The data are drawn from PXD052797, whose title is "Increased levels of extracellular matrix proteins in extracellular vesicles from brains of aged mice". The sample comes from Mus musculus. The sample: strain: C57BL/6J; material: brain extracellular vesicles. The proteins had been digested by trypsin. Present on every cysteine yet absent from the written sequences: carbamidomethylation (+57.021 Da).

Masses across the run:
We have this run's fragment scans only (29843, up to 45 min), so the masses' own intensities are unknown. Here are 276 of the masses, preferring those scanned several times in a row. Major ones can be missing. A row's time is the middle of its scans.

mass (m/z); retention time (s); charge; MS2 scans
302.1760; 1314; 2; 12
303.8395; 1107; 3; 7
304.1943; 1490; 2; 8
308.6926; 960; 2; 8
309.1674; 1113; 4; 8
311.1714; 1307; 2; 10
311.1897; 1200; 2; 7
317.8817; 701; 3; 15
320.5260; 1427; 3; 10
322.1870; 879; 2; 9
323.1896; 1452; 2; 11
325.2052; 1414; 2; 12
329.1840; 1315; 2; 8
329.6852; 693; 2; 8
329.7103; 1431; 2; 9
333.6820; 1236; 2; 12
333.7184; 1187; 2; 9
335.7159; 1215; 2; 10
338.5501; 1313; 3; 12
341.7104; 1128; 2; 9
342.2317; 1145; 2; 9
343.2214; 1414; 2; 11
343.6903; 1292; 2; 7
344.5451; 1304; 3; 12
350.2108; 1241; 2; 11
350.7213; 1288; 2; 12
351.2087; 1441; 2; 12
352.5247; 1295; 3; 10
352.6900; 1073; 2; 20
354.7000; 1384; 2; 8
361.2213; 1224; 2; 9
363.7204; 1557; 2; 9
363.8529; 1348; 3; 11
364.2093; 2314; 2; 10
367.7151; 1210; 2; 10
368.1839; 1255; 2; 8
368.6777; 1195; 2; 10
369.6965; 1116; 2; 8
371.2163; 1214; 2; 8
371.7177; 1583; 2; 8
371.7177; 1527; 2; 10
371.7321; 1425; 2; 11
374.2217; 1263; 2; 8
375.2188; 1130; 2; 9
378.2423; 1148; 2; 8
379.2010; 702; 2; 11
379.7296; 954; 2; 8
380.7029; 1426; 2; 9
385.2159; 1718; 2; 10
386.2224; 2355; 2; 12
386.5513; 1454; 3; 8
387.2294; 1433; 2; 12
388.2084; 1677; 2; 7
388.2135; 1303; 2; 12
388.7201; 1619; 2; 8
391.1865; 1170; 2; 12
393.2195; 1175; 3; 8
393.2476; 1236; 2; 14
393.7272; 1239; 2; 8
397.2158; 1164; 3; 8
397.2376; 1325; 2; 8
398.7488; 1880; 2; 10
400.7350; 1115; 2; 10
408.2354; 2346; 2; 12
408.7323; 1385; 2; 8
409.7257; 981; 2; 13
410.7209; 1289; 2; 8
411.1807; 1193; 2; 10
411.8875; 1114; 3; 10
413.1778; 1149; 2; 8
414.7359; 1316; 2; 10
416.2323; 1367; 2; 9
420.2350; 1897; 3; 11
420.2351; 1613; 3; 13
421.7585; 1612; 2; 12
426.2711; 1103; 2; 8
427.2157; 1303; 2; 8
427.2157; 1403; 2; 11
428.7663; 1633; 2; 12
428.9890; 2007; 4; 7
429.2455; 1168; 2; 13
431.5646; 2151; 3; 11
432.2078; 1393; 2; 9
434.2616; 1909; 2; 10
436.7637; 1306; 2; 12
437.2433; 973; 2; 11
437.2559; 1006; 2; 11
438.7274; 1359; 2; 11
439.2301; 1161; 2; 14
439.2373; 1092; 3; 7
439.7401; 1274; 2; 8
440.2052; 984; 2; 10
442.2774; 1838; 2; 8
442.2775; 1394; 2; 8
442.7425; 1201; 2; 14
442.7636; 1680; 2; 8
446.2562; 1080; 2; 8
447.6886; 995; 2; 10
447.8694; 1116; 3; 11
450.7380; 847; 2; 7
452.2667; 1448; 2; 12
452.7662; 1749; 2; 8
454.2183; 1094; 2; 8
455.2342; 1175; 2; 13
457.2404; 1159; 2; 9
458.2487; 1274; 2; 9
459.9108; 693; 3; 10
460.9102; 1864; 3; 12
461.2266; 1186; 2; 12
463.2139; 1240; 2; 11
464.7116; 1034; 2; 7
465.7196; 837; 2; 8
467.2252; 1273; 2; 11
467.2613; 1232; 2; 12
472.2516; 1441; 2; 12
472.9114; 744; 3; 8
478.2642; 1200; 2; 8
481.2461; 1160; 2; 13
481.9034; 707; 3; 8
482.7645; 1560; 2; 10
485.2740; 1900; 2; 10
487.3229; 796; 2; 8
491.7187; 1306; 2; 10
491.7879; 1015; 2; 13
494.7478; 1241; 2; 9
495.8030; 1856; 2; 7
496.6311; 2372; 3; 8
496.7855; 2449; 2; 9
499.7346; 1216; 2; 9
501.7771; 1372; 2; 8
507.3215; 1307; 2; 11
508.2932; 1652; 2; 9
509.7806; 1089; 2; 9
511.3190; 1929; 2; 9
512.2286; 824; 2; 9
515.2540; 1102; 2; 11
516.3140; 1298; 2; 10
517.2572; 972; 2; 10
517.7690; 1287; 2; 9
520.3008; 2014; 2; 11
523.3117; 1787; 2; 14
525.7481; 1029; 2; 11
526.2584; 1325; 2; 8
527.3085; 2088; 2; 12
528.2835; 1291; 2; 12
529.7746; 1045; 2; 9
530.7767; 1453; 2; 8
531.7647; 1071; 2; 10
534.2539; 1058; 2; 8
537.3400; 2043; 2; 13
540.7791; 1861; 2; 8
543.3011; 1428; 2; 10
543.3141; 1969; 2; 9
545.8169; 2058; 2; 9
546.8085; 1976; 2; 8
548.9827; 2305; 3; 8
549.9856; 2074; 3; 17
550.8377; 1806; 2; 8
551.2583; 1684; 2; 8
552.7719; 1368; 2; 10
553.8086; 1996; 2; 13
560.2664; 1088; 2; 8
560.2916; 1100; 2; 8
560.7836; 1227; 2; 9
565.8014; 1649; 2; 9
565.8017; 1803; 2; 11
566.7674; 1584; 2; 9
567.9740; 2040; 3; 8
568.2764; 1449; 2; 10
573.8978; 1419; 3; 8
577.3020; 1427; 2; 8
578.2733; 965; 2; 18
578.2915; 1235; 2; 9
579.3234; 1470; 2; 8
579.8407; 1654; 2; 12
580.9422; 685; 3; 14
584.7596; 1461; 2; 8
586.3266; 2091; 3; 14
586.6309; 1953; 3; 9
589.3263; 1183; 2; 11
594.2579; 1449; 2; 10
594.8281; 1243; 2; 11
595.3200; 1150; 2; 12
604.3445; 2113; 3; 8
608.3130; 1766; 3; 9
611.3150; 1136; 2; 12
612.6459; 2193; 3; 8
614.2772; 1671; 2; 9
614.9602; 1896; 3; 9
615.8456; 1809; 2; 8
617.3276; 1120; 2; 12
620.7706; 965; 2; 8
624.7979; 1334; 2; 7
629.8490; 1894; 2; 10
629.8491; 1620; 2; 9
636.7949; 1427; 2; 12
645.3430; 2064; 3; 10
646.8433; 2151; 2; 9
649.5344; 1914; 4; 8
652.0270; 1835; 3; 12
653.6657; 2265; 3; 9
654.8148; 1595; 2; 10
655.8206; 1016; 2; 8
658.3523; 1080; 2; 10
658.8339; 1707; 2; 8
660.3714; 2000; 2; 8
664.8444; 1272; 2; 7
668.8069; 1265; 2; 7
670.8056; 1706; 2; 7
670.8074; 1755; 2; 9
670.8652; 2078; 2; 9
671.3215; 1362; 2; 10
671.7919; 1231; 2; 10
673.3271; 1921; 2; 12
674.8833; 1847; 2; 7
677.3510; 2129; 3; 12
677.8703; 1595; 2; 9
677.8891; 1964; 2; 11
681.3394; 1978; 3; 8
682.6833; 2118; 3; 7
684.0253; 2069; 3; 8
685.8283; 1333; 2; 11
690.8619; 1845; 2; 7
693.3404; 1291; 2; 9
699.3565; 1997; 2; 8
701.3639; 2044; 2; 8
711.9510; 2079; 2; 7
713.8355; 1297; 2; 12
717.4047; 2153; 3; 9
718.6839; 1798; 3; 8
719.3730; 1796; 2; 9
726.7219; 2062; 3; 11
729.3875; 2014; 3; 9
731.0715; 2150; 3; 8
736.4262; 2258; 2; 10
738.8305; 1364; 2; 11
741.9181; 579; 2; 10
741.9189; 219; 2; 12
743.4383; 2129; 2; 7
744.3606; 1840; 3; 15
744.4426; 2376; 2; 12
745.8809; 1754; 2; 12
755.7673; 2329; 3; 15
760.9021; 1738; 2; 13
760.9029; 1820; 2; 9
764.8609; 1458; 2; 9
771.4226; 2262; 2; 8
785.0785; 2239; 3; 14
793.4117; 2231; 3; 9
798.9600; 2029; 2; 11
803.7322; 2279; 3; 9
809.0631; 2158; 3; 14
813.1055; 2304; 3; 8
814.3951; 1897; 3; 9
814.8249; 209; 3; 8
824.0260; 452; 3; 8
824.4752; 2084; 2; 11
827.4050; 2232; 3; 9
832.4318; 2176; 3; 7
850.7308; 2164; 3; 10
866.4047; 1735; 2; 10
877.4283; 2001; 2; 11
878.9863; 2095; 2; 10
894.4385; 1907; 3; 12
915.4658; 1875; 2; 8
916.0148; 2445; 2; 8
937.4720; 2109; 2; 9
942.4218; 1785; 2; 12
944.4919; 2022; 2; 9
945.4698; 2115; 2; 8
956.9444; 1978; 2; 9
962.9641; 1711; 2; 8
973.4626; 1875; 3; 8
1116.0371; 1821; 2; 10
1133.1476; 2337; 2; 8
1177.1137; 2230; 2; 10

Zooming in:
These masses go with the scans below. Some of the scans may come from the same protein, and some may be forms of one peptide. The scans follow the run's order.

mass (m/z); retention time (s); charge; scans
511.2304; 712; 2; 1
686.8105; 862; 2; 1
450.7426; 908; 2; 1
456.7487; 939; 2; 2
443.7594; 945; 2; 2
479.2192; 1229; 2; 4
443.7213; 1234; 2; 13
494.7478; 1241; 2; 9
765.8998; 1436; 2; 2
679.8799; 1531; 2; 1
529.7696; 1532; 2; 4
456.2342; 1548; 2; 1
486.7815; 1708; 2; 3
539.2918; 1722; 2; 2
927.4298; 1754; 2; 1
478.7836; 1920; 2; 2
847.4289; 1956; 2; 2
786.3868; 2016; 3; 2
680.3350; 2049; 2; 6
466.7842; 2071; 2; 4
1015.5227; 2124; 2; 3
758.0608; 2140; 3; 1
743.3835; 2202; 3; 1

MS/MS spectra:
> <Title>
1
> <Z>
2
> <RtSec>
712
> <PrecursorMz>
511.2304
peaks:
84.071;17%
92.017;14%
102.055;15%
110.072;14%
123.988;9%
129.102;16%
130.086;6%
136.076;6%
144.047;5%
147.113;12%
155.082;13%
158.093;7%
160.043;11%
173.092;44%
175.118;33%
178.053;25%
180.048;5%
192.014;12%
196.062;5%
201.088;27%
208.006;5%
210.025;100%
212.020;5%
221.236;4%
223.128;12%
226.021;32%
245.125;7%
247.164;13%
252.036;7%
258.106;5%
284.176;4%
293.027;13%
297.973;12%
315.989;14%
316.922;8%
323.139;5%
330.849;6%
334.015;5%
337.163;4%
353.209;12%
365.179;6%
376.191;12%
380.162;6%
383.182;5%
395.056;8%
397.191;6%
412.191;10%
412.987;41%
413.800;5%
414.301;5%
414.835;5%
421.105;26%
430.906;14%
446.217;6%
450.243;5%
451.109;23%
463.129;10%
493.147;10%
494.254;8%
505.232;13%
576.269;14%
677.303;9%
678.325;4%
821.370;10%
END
Call: AEGSTAESNR, probability 99%
Marked peaks:
imm. E	102.06
y1-NH3	158.09
a2	173.09
y1	175.12
b2	201.09
b3	258.11
y3	376.19
y4	505.23
y5	576.27
y8	821.37

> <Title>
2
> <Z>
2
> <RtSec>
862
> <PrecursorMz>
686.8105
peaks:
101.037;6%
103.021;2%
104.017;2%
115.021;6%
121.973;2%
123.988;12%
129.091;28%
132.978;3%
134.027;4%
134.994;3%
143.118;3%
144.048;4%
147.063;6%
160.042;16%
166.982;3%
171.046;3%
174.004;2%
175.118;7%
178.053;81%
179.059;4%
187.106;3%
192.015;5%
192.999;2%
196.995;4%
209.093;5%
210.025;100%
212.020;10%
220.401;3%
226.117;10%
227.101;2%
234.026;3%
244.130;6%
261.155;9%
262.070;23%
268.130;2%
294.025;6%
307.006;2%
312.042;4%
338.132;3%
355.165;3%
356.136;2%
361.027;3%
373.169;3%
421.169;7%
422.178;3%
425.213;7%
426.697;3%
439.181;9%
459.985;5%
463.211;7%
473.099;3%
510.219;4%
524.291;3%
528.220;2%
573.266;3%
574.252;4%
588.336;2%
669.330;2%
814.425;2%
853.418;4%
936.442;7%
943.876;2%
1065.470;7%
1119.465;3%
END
Call: DKEM[Oxidation]NSQVYSR, probability 90%
Marked peaks:
y1	175.12
b2-H2O	226.12
b2-NH3	227.10
b2	244.13
b3-H2O	355.17
b3	373.17
y3	425.21
y4	524.29
y7	853.42

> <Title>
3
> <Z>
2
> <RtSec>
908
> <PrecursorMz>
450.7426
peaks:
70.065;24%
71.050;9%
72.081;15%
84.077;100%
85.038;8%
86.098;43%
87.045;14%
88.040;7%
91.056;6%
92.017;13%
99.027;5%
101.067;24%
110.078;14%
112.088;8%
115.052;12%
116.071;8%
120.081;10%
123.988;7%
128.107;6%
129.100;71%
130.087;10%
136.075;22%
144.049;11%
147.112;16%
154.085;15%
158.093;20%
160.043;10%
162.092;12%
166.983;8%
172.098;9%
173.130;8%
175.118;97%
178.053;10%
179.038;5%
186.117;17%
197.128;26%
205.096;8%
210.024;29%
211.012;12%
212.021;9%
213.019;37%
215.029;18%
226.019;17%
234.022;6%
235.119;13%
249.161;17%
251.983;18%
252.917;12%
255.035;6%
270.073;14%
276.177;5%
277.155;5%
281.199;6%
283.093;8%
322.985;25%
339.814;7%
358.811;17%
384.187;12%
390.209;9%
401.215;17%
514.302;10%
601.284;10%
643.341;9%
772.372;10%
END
Call: KEEIPER, probability 99%
Marked peaks:
imm. P	70.07
imm. L/I	86.10
imm. R-NH3	112.09
y1-NH3	158.09
y1	175.12
y3-NH3	384.19
y3	401.22
y4	514.30
y5	643.34
y6	772.37

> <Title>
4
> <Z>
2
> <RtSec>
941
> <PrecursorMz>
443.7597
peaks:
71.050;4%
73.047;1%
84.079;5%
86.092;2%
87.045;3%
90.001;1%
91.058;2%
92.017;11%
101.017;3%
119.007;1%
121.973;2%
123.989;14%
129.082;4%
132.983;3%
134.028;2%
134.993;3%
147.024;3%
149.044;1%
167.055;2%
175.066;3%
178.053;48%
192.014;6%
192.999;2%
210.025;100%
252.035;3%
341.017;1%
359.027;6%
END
Call: KLQNLDR, probability 60%
Marked peaks: no ion series assigned

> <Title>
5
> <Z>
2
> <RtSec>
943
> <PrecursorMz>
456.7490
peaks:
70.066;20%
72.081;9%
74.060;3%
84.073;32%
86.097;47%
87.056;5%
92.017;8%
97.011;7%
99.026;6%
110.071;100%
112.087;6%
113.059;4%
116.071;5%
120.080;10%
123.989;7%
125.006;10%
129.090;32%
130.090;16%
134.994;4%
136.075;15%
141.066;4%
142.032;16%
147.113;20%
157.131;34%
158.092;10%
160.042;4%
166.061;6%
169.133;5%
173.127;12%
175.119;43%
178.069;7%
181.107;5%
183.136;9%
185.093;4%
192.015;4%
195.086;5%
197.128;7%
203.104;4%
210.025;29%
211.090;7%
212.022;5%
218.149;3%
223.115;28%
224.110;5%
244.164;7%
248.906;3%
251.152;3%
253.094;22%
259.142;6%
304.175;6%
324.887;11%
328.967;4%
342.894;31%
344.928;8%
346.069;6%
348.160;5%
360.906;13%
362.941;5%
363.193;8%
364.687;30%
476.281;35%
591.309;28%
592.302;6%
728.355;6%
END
Call: AIHDLSTR, probability 99%
Marked peaks:
imm. T	74.06
imm. L/I	86.10
imm. H	110.07
imm. R-NH3	112.09
a2	157.13
y1-NH3	158.09
y1	175.12
int HD	253.09
y2-NH3	259.14
b3-H2O	304.18
y3	363.19
y6^2	364.69
y4	476.28
y5	591.31

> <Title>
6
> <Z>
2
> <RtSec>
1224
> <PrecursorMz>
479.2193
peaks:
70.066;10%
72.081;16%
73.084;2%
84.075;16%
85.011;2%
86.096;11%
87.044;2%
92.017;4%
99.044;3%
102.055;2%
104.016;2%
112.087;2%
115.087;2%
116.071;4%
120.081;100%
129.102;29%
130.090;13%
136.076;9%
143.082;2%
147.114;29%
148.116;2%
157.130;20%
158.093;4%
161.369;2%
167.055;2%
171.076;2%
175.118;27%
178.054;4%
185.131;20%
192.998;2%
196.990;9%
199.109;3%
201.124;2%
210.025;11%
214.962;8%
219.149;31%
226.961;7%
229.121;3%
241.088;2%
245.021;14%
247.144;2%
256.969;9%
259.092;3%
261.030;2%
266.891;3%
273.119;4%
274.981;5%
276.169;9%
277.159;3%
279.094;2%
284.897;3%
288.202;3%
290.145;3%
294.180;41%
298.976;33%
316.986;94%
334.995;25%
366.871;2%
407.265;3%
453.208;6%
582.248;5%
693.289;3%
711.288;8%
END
Call: FVEEYDR, probability 98%
Marked peaks:
imm. V	72.08
imm. V M+1	73.08
imm. E	102.06
imm. R-NH3	112.09
imm. F	120.08
imm. Y	136.08
y1-NH3	158.09
y1	175.12
a2	219.15
b2	247.14
y2-NH3	273.12
y2	290.15
y3	453.21
y4	582.25
y5-H2O	693.29
y5	711.29

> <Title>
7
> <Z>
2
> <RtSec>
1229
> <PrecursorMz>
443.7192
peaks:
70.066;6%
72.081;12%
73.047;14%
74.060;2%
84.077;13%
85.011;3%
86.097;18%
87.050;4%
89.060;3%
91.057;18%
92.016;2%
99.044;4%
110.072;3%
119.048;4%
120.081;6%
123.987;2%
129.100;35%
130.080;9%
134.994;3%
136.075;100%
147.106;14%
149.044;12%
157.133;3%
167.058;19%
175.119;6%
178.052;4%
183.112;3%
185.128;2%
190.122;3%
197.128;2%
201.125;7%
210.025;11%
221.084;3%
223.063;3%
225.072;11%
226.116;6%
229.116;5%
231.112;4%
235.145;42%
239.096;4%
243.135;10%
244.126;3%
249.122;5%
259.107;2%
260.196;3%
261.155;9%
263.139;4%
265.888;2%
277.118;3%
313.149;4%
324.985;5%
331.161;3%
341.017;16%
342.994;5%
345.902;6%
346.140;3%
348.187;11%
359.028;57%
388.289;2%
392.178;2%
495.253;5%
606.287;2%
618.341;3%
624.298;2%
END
Call: YVEFSNK, probability 85%
Marked peaks:
imm. V	72.08
imm. F	120.08
y1-H2O	129.10
imm. Y	136.08
a2	235.15
y2-NH3	244.13
y2	261.16
b2	263.14
y3-NH3	331.16
y3	348.19
b3	392.18
y4	495.25
y5-H2O	606.29
y5	624.30

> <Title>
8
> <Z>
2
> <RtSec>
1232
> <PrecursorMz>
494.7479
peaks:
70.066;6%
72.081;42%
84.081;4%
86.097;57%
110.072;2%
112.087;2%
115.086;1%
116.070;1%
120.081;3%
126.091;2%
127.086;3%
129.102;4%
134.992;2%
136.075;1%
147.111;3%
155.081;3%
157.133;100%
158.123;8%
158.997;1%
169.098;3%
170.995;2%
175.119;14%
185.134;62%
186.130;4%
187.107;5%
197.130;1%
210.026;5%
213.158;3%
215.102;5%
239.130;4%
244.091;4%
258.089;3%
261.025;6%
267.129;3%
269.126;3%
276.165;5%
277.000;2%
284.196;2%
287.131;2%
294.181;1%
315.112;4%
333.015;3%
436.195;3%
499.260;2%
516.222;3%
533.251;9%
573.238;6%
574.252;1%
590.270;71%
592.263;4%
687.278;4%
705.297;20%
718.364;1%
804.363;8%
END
Call: ALVDGPCTR, probability 99%
Marked peaks:
imm. P	70.07
imm. V	72.08
imm. L/I	86.10
imm. R-NH3	112.09
int GP-CO	127.09
int GP	155.08
a2	157.13
y1	175.12
int VD-CO	187.11
int LV	213.16
int VD	215.10
int PC	258.09
y4^2	267.13
y2	276.17
b3	284.20
int GPC	315.11
y3	436.20
y4-NH3	516.22
y4	533.25
y5-NH3	573.24
y5	590.27
y6-H2O	687.28
y6	705.30
y7	804.36

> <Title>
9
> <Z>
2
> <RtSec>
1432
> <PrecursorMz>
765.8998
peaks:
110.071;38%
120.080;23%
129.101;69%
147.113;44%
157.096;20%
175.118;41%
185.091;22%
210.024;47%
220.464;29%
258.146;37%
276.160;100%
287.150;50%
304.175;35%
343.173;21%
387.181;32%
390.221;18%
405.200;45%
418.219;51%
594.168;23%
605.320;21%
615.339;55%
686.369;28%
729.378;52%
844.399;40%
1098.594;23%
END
Call: FRNPPGKESLEEK, probability 99%
Marked peaks:
imm. F	120.08
y1-H2O	129.10
y1	147.11
y2-H2O	258.15
y2	276.16
b2-NH3	287.15
b2	304.18
y3-H2O	387.18
a3	390.22
y3	405.20
b3	418.22
y5	605.32

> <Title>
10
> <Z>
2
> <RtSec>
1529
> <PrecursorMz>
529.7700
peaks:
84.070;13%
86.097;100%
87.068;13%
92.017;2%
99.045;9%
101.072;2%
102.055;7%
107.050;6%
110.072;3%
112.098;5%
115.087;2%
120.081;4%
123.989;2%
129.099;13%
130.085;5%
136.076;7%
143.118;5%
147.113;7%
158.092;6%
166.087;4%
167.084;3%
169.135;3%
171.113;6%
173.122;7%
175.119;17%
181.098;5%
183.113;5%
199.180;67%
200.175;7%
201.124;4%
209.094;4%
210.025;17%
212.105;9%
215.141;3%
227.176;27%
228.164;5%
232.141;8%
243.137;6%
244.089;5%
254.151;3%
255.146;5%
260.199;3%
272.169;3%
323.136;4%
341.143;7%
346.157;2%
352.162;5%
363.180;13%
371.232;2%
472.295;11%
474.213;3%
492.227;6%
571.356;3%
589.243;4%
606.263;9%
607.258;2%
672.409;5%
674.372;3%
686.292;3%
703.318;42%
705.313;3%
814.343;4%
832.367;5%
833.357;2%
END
Call: LLPNENCAK, probability 80%
Marked peaks:
imm. L/I	86.10
imm. E	102.06
y1-NH3	130.09
y1	147.11
a2	199.18
y2-NH3	201.12
b2	227.18
int PNE-H2O	323.14
int PNE	341.14
y4-H2O	474.21
y4	492.23
y7-H2O	814.34
y7	832.37

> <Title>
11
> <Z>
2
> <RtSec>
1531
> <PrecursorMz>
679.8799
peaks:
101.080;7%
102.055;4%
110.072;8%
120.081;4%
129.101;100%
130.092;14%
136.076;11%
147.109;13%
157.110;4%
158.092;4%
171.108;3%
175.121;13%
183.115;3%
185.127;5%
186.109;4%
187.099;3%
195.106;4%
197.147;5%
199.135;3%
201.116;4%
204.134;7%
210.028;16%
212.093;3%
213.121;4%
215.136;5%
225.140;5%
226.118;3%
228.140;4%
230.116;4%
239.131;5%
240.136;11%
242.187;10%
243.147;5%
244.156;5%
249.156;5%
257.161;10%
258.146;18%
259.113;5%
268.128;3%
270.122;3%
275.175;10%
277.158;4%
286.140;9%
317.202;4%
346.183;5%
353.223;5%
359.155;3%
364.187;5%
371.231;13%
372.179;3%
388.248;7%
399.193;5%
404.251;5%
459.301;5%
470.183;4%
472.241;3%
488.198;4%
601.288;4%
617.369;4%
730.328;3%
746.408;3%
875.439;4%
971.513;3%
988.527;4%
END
Call: LKELEESAAIQK, probability 99%
Marked peaks:
imm. E	102.06
y1-H2O	129.10
b2	242.19
y2-H2O	257.16
y2-NH3	258.15
y2	275.18
b3-H2O	353.22
b3	371.23
y3	388.25
y4	459.30
y6	617.37
y7	746.41
y8	875.44
b9	971.51
y9	988.53

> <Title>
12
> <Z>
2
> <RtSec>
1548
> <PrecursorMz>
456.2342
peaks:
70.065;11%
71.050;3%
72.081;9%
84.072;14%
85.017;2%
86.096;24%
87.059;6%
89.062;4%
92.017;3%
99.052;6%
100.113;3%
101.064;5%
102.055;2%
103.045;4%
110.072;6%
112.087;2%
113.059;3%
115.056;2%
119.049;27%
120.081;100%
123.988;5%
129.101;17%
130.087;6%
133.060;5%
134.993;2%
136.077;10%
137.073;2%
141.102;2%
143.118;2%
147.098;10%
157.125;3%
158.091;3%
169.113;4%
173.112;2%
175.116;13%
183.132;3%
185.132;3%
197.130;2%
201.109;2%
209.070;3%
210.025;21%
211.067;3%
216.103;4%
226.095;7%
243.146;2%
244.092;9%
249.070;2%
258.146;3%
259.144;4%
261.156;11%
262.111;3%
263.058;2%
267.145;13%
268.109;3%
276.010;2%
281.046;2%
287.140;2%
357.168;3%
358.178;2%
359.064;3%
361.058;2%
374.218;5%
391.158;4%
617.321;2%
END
Call: FFNEINK, probability 80%
Marked peaks:
imm. L/I	86.10
imm. E	102.06
imm. F	120.08
y1-H2O	129.10
y1-NH3	130.09
y2-H2O	243.15
y2	261.16
a2	267.15
int FNE	391.16
y5	617.32

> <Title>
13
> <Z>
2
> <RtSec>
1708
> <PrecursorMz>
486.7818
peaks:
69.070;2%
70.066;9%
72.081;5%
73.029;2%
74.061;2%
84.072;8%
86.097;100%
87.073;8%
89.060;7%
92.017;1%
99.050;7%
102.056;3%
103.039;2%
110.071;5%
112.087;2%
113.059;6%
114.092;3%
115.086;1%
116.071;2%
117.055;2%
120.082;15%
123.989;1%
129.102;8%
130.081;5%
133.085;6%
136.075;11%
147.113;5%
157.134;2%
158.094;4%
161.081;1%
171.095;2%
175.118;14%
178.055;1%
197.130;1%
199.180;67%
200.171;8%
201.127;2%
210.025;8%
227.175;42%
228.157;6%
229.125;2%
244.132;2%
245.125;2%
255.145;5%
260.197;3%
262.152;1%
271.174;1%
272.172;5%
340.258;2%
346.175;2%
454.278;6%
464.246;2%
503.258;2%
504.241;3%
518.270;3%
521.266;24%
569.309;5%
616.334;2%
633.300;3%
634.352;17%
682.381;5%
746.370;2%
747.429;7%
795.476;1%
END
Call: LLIDM[Oxidation]VPR, probability 99%
Marked peaks:
imm. P	70.07
imm. V	72.08
imm. L/I	86.10
imm. R-NH3	112.09
y1-NH3	158.09
y1	175.12
a2	199.18
b2	227.18
y2-NH3	255.15
y2	272.17
b3	340.26
y4-CH4SO	454.28
y4	518.27
y5	633.30
y6-CH4SO	682.38
Probably co-isolated: LLIIGTTSR, 2+, precursor 487.31. Ions: y2 262.15, y4 464.25, y5 521.27, y6 634.35, y7 747.43

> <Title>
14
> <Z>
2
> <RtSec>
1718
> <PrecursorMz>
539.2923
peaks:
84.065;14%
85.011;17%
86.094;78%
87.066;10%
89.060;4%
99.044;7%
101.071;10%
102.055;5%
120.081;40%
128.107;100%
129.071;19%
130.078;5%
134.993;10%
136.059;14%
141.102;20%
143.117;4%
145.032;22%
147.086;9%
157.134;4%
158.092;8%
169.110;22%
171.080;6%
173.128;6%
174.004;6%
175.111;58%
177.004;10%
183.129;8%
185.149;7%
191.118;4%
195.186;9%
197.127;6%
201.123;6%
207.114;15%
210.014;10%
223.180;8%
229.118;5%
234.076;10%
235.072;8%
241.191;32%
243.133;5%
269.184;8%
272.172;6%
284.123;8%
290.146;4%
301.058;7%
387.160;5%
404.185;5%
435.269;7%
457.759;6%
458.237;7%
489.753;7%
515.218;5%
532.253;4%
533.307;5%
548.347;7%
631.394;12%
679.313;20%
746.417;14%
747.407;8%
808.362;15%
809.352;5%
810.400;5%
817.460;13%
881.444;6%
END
Call: VPADM[Oxidation]IFLR, probability 99%
Marked peaks:
imm. L/I	86.09
imm. F	120.08
y1-NH3	158.09
b2	197.13
y3	435.27
y8^2	489.75
y4	548.35
y6-CH4SO	746.42
y6	810.40
y7	881.44

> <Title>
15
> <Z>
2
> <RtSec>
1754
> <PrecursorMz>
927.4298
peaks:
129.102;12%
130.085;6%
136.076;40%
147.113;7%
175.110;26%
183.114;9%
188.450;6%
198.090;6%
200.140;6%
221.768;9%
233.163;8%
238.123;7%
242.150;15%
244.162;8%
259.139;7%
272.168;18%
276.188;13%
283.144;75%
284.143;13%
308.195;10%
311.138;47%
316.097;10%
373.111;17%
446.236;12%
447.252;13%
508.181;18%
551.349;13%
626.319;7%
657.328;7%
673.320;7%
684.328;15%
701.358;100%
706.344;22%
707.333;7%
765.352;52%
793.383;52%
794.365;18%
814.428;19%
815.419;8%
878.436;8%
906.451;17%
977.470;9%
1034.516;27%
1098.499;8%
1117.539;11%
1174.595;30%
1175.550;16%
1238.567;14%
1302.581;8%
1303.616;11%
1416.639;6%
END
Call: YFLQGM[Oxidation]GYIPSASM[Oxidation]TR, probability 60%
Marked peaks:
imm. Y	136.08
y2-NH3	259.14
a2	283.14
b2	311.14
y4-CH4SO	446.24
y7-CH4SO	701.36
y7	765.35
y8	878.44
y12	1302.58

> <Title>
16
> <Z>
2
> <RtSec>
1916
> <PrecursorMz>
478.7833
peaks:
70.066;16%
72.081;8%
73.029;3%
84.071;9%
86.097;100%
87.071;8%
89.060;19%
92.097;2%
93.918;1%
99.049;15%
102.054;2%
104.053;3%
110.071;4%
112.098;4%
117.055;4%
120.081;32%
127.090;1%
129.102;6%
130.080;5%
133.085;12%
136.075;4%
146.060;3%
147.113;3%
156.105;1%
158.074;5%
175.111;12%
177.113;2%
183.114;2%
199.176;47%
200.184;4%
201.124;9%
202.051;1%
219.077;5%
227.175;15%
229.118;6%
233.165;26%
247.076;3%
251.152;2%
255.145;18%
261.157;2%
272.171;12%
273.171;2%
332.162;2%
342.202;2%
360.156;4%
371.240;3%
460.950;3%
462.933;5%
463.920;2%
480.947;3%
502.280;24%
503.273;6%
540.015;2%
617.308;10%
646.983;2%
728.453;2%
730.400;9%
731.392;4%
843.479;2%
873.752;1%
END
Relative to scan 13, the neutral mass is about 16.00 Da lighter. Shared peaks include that scan's b2 and y2. Moved by the same mass: that scan's y4 to 502.28, y5 to 617.31.
Call: LLIDMVPR, probability 99%
Marked peaks:
imm. P	70.07
imm. V	72.08
imm. L/I	86.10
imm. M	104.05
int ID-CO	201.12
b2	227.18
int ID	229.12
int DM	247.08
y2-NH3	255.15
y2	272.17
int LID	342.20
int IDM	360.16
y3	371.24
y4	502.28
y5	617.31
y6	730.40
y7	843.48

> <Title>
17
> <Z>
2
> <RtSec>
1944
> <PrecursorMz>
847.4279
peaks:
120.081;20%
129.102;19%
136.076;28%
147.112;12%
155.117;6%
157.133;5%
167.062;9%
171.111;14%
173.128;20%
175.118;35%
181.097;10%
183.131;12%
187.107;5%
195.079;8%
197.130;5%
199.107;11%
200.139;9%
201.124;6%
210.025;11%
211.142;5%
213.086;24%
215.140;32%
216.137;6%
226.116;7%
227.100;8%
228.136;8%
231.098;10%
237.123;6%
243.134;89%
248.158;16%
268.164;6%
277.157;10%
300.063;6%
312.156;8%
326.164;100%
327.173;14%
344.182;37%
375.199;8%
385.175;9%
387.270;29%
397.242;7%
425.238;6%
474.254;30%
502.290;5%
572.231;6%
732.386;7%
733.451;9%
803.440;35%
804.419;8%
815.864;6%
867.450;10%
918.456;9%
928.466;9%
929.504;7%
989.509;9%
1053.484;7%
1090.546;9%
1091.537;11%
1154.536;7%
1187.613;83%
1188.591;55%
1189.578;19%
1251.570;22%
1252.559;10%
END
Call: IETVPTADAFM[Oxidation]DLVR, probability 99%
Marked peaks:
imm. F	120.08
y1	175.12
a2	215.14
b2	243.13
b3	344.18
y3	387.27
b4-H2O	425.24
y4	502.29
y7-CH4SO	803.44
y7	867.45
y9	1053.48
y10-CH4SO	1090.55
y10	1154.54

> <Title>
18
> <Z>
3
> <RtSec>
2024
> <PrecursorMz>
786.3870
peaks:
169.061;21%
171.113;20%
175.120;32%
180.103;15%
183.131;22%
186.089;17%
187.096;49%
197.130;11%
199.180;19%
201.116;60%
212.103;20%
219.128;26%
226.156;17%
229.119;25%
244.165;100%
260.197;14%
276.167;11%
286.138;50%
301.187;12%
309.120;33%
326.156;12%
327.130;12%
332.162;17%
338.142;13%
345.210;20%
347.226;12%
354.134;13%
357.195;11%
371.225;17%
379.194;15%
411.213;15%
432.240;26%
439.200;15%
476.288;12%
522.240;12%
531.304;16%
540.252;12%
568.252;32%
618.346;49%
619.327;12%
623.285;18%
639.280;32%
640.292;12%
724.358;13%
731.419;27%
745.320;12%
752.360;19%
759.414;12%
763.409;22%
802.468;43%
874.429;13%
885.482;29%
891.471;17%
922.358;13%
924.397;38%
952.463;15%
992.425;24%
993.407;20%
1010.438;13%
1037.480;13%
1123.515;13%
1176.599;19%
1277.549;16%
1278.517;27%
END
Call: EGANPGFHEAIGDIM[Oxidation]ALSVSTPK, probability 90%
Marked peaks:
b2-H2O	169.06
y2-H2O	226.16
y2	244.17
int IGD	286.14
int IM[Oxidation]A	332.16
y3	345.21
y4	432.24
y5	531.30
int PGFHE	568.25
y6	618.35
b13-H2O^2	639.28
y7	731.42
y8	802.47
b9-NH3	922.36
b10-H2O	992.43
b10-NH3	993.41
b10	1010.44
b11	1123.52
b13-H2O	1277.55
b13-NH3	1278.52

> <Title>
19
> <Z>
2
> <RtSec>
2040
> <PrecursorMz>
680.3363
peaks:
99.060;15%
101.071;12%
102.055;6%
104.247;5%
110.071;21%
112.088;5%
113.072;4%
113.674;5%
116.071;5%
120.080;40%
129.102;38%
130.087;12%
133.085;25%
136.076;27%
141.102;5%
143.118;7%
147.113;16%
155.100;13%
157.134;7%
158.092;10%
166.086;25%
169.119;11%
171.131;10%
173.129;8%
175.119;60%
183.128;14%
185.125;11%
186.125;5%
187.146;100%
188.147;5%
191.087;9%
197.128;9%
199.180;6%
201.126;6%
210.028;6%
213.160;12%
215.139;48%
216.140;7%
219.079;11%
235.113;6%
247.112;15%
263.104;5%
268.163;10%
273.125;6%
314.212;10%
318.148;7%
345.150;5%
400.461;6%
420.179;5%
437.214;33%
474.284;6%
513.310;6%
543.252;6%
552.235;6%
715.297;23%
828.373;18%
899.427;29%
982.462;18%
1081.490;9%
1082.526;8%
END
Call: TLVM[Oxidation]AIYDFDR, probability 99%
Marked peaks:
imm. R-NH3	112.09
imm. F	120.08
imm. Y	136.08
y1-NH3	158.09
y1	175.12
a2	187.15
int M[Oxidation]A-CO	191.09
b2-H2O	197.13
int LV	213.16
b2	215.14
int M[Oxidation]A	219.08
int VM[Oxidation]	247.11
int DF	263.10
y2-NH3	273.13
b3	314.21
int VM[Oxidation]A	318.15
y3	437.21
y4	552.24
y5	715.30
y6	828.37
y7	899.43
y8-CH4SO	982.46

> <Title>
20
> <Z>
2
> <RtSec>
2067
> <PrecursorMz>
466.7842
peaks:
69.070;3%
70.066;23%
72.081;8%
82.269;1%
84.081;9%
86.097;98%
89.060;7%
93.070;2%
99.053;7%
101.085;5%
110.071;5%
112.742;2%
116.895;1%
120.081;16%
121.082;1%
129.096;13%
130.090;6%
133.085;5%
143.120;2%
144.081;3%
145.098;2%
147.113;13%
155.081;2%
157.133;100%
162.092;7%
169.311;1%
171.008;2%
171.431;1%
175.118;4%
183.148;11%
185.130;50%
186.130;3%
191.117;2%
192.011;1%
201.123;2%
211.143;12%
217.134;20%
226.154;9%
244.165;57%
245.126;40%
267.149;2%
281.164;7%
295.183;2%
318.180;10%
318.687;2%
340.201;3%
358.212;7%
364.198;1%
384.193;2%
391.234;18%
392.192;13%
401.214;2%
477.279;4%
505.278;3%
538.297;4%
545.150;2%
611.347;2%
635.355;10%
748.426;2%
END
Call: AILPFFPK, probability 99%
Marked peaks:
imm. P	70.07
imm. K-NH3	84.08
imm. L/I	86.10
imm. F	120.08
imm. F M+1	121.08
y1	147.11
a2	157.13
int LP-CO	183.15
b2	185.13
int LP	211.14
int PF-CO	217.13
y2-H2O	226.15
y2	244.17
int PF	245.13
y5^2	318.18
int LPF	358.21
y3	391.23
int LPFF	505.28
y4	538.30
y5	635.36

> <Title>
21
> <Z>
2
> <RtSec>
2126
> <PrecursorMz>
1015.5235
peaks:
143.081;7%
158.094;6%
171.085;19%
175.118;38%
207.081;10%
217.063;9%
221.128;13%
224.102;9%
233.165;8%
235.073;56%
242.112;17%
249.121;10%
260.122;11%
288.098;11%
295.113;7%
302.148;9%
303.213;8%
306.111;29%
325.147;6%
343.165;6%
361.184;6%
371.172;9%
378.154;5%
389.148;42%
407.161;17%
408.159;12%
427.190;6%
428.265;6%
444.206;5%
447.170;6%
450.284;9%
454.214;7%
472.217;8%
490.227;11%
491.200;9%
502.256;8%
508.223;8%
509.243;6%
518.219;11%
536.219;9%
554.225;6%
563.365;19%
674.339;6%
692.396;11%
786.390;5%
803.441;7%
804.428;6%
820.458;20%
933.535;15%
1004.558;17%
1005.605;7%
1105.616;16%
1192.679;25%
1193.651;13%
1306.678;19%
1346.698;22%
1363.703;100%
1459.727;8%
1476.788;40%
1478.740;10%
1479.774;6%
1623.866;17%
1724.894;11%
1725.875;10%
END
Call: M[Oxidation]SATFIGNSTAIQELFKR, probability 98%
Marked peaks:
y1-NH3	158.09
y1	175.12
a2	207.08
b2-H2O	217.06
int TF-CO	221.13
b2	235.07
b3-CH4SO	242.11
int TF	249.12
int SAT	260.12
b3-H2O	288.10
y2	303.21
b3	306.11
b4-H2O	389.15
b4	407.16
y3	450.28
b5-CH4SO	490.23
b5-H2O	536.22
b5	554.23
y4	563.37
y5	692.40
y6-NH3	803.44
y6	820.46
y7	933.54
y9	1105.62
y10	1192.68
y12-NH3	1346.70
y13	1476.79
y14	1623.87

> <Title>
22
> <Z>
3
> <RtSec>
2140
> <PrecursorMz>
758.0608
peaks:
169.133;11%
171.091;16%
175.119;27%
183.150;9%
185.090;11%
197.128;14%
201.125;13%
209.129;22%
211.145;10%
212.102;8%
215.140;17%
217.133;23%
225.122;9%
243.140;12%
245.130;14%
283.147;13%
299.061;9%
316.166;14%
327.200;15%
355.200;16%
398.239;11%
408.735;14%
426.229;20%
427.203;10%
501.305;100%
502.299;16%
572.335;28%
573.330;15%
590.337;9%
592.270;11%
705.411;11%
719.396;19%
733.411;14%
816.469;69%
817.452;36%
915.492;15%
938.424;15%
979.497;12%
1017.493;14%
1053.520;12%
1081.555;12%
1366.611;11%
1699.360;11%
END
Call: unassigned

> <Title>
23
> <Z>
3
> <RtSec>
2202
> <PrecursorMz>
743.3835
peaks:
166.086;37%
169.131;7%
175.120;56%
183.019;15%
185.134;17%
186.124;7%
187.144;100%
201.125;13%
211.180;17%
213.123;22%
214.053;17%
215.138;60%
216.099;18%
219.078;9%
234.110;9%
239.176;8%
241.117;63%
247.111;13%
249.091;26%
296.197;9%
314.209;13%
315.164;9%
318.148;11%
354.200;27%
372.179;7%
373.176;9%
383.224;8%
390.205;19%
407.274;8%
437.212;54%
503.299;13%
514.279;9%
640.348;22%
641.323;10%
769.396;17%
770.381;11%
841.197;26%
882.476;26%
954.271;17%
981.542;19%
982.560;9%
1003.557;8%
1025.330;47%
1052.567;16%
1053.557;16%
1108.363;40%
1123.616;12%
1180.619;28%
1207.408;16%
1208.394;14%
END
Call: TM[Oxidation]TNVLGDSIGAAVIEHLSQR, probability 99%
Marked peaks:
y1	175.12
b2	249.09
int TNV	315.16
y3-NH3	373.18
y3	390.21
y4	503.30
y5	640.35
y6	769.40
y7	882.48
y8	981.54
y9	1052.57
y10	1123.62

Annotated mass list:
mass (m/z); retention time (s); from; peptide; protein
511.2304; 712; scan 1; AEGSTAESNR; Ace
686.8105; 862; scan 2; DKEM[Oxidation]NSQVYSR; Atp9a
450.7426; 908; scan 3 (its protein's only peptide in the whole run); KEEIPER; Enpp5 (rests on one peptide)
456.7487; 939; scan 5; AIHDLSTR; Tmem163
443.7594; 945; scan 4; KLQNLDR (uncertain); Ace, if the peptide is right
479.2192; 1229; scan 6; FVEEYDR; Ace
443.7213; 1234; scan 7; YVEFSNK; Ace
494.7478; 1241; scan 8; ALVDGPCTR; Rpl14
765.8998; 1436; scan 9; FRNPPGKESLEEK; Tmem30a
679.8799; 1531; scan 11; LKELEESAAIQK; Abhd6
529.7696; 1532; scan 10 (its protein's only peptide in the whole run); LLPNENCAK (uncertain); Egfbp2 (or a close relative), if the peptide is right (rests on one peptide)
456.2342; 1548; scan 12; FFNEINK (uncertain); Syt2, if the peptide is right
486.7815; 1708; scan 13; LLIDM[Oxidation]VPR; Tmem163
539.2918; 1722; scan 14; VPADM[Oxidation]IFLR; Atp9a
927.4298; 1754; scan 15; YFLQGM[Oxidation]GYIPSASM[Oxidation]TR (uncertain); Ndrg3, if the peptide is right
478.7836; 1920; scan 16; LLIDMVPR; Tmem163
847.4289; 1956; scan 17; IETVPTADAFM[Oxidation]DLVR; Slc1a6
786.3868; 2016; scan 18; EGANPGFHEAIGDIM[Oxidation]ALSVSTPK; Ace
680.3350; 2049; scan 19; TLVM[Oxidation]AIYDFDR; Syt2
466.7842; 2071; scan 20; AILPFFPK; Ace
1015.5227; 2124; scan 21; M[Oxidation]SATFIGNSTAIQELFKR; Tubb4b (or a close relative)
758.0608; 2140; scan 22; unassigned; -
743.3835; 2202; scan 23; TM[Oxidation]TNVLGDSIGAAVIEHLSQR; Slc1a6

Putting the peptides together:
- Scans 1, 6, 7, 18 and 20: 5 peptides of Angiotensin-converting enzyme (Ace, P09470). These scans cover residues 657-663, 802-816, 1013-1035 and 1238-1247 of its 1312 residues. Scan 4 may belong here too.
- Scans 2 and 14: 2 peptides of Probable phospholipid-transporting ATPase IIA (Atp9a, O70228). These scans cover residues 131-141 and 169-177 of its 1047 residues.
- Scans 5, 13 and 16: 2 peptides of Transmembrane protein 163 (Tmem163, Q8C996). These scans cover residues 172-179 and 270-277 of its 288 residues.
- Scans 17 and 23: 2 peptides of Excitatory amino acid transporter 4 (Slc1a6, O35544). These scans cover residues 166-180 and 502-522 of its 561 residues.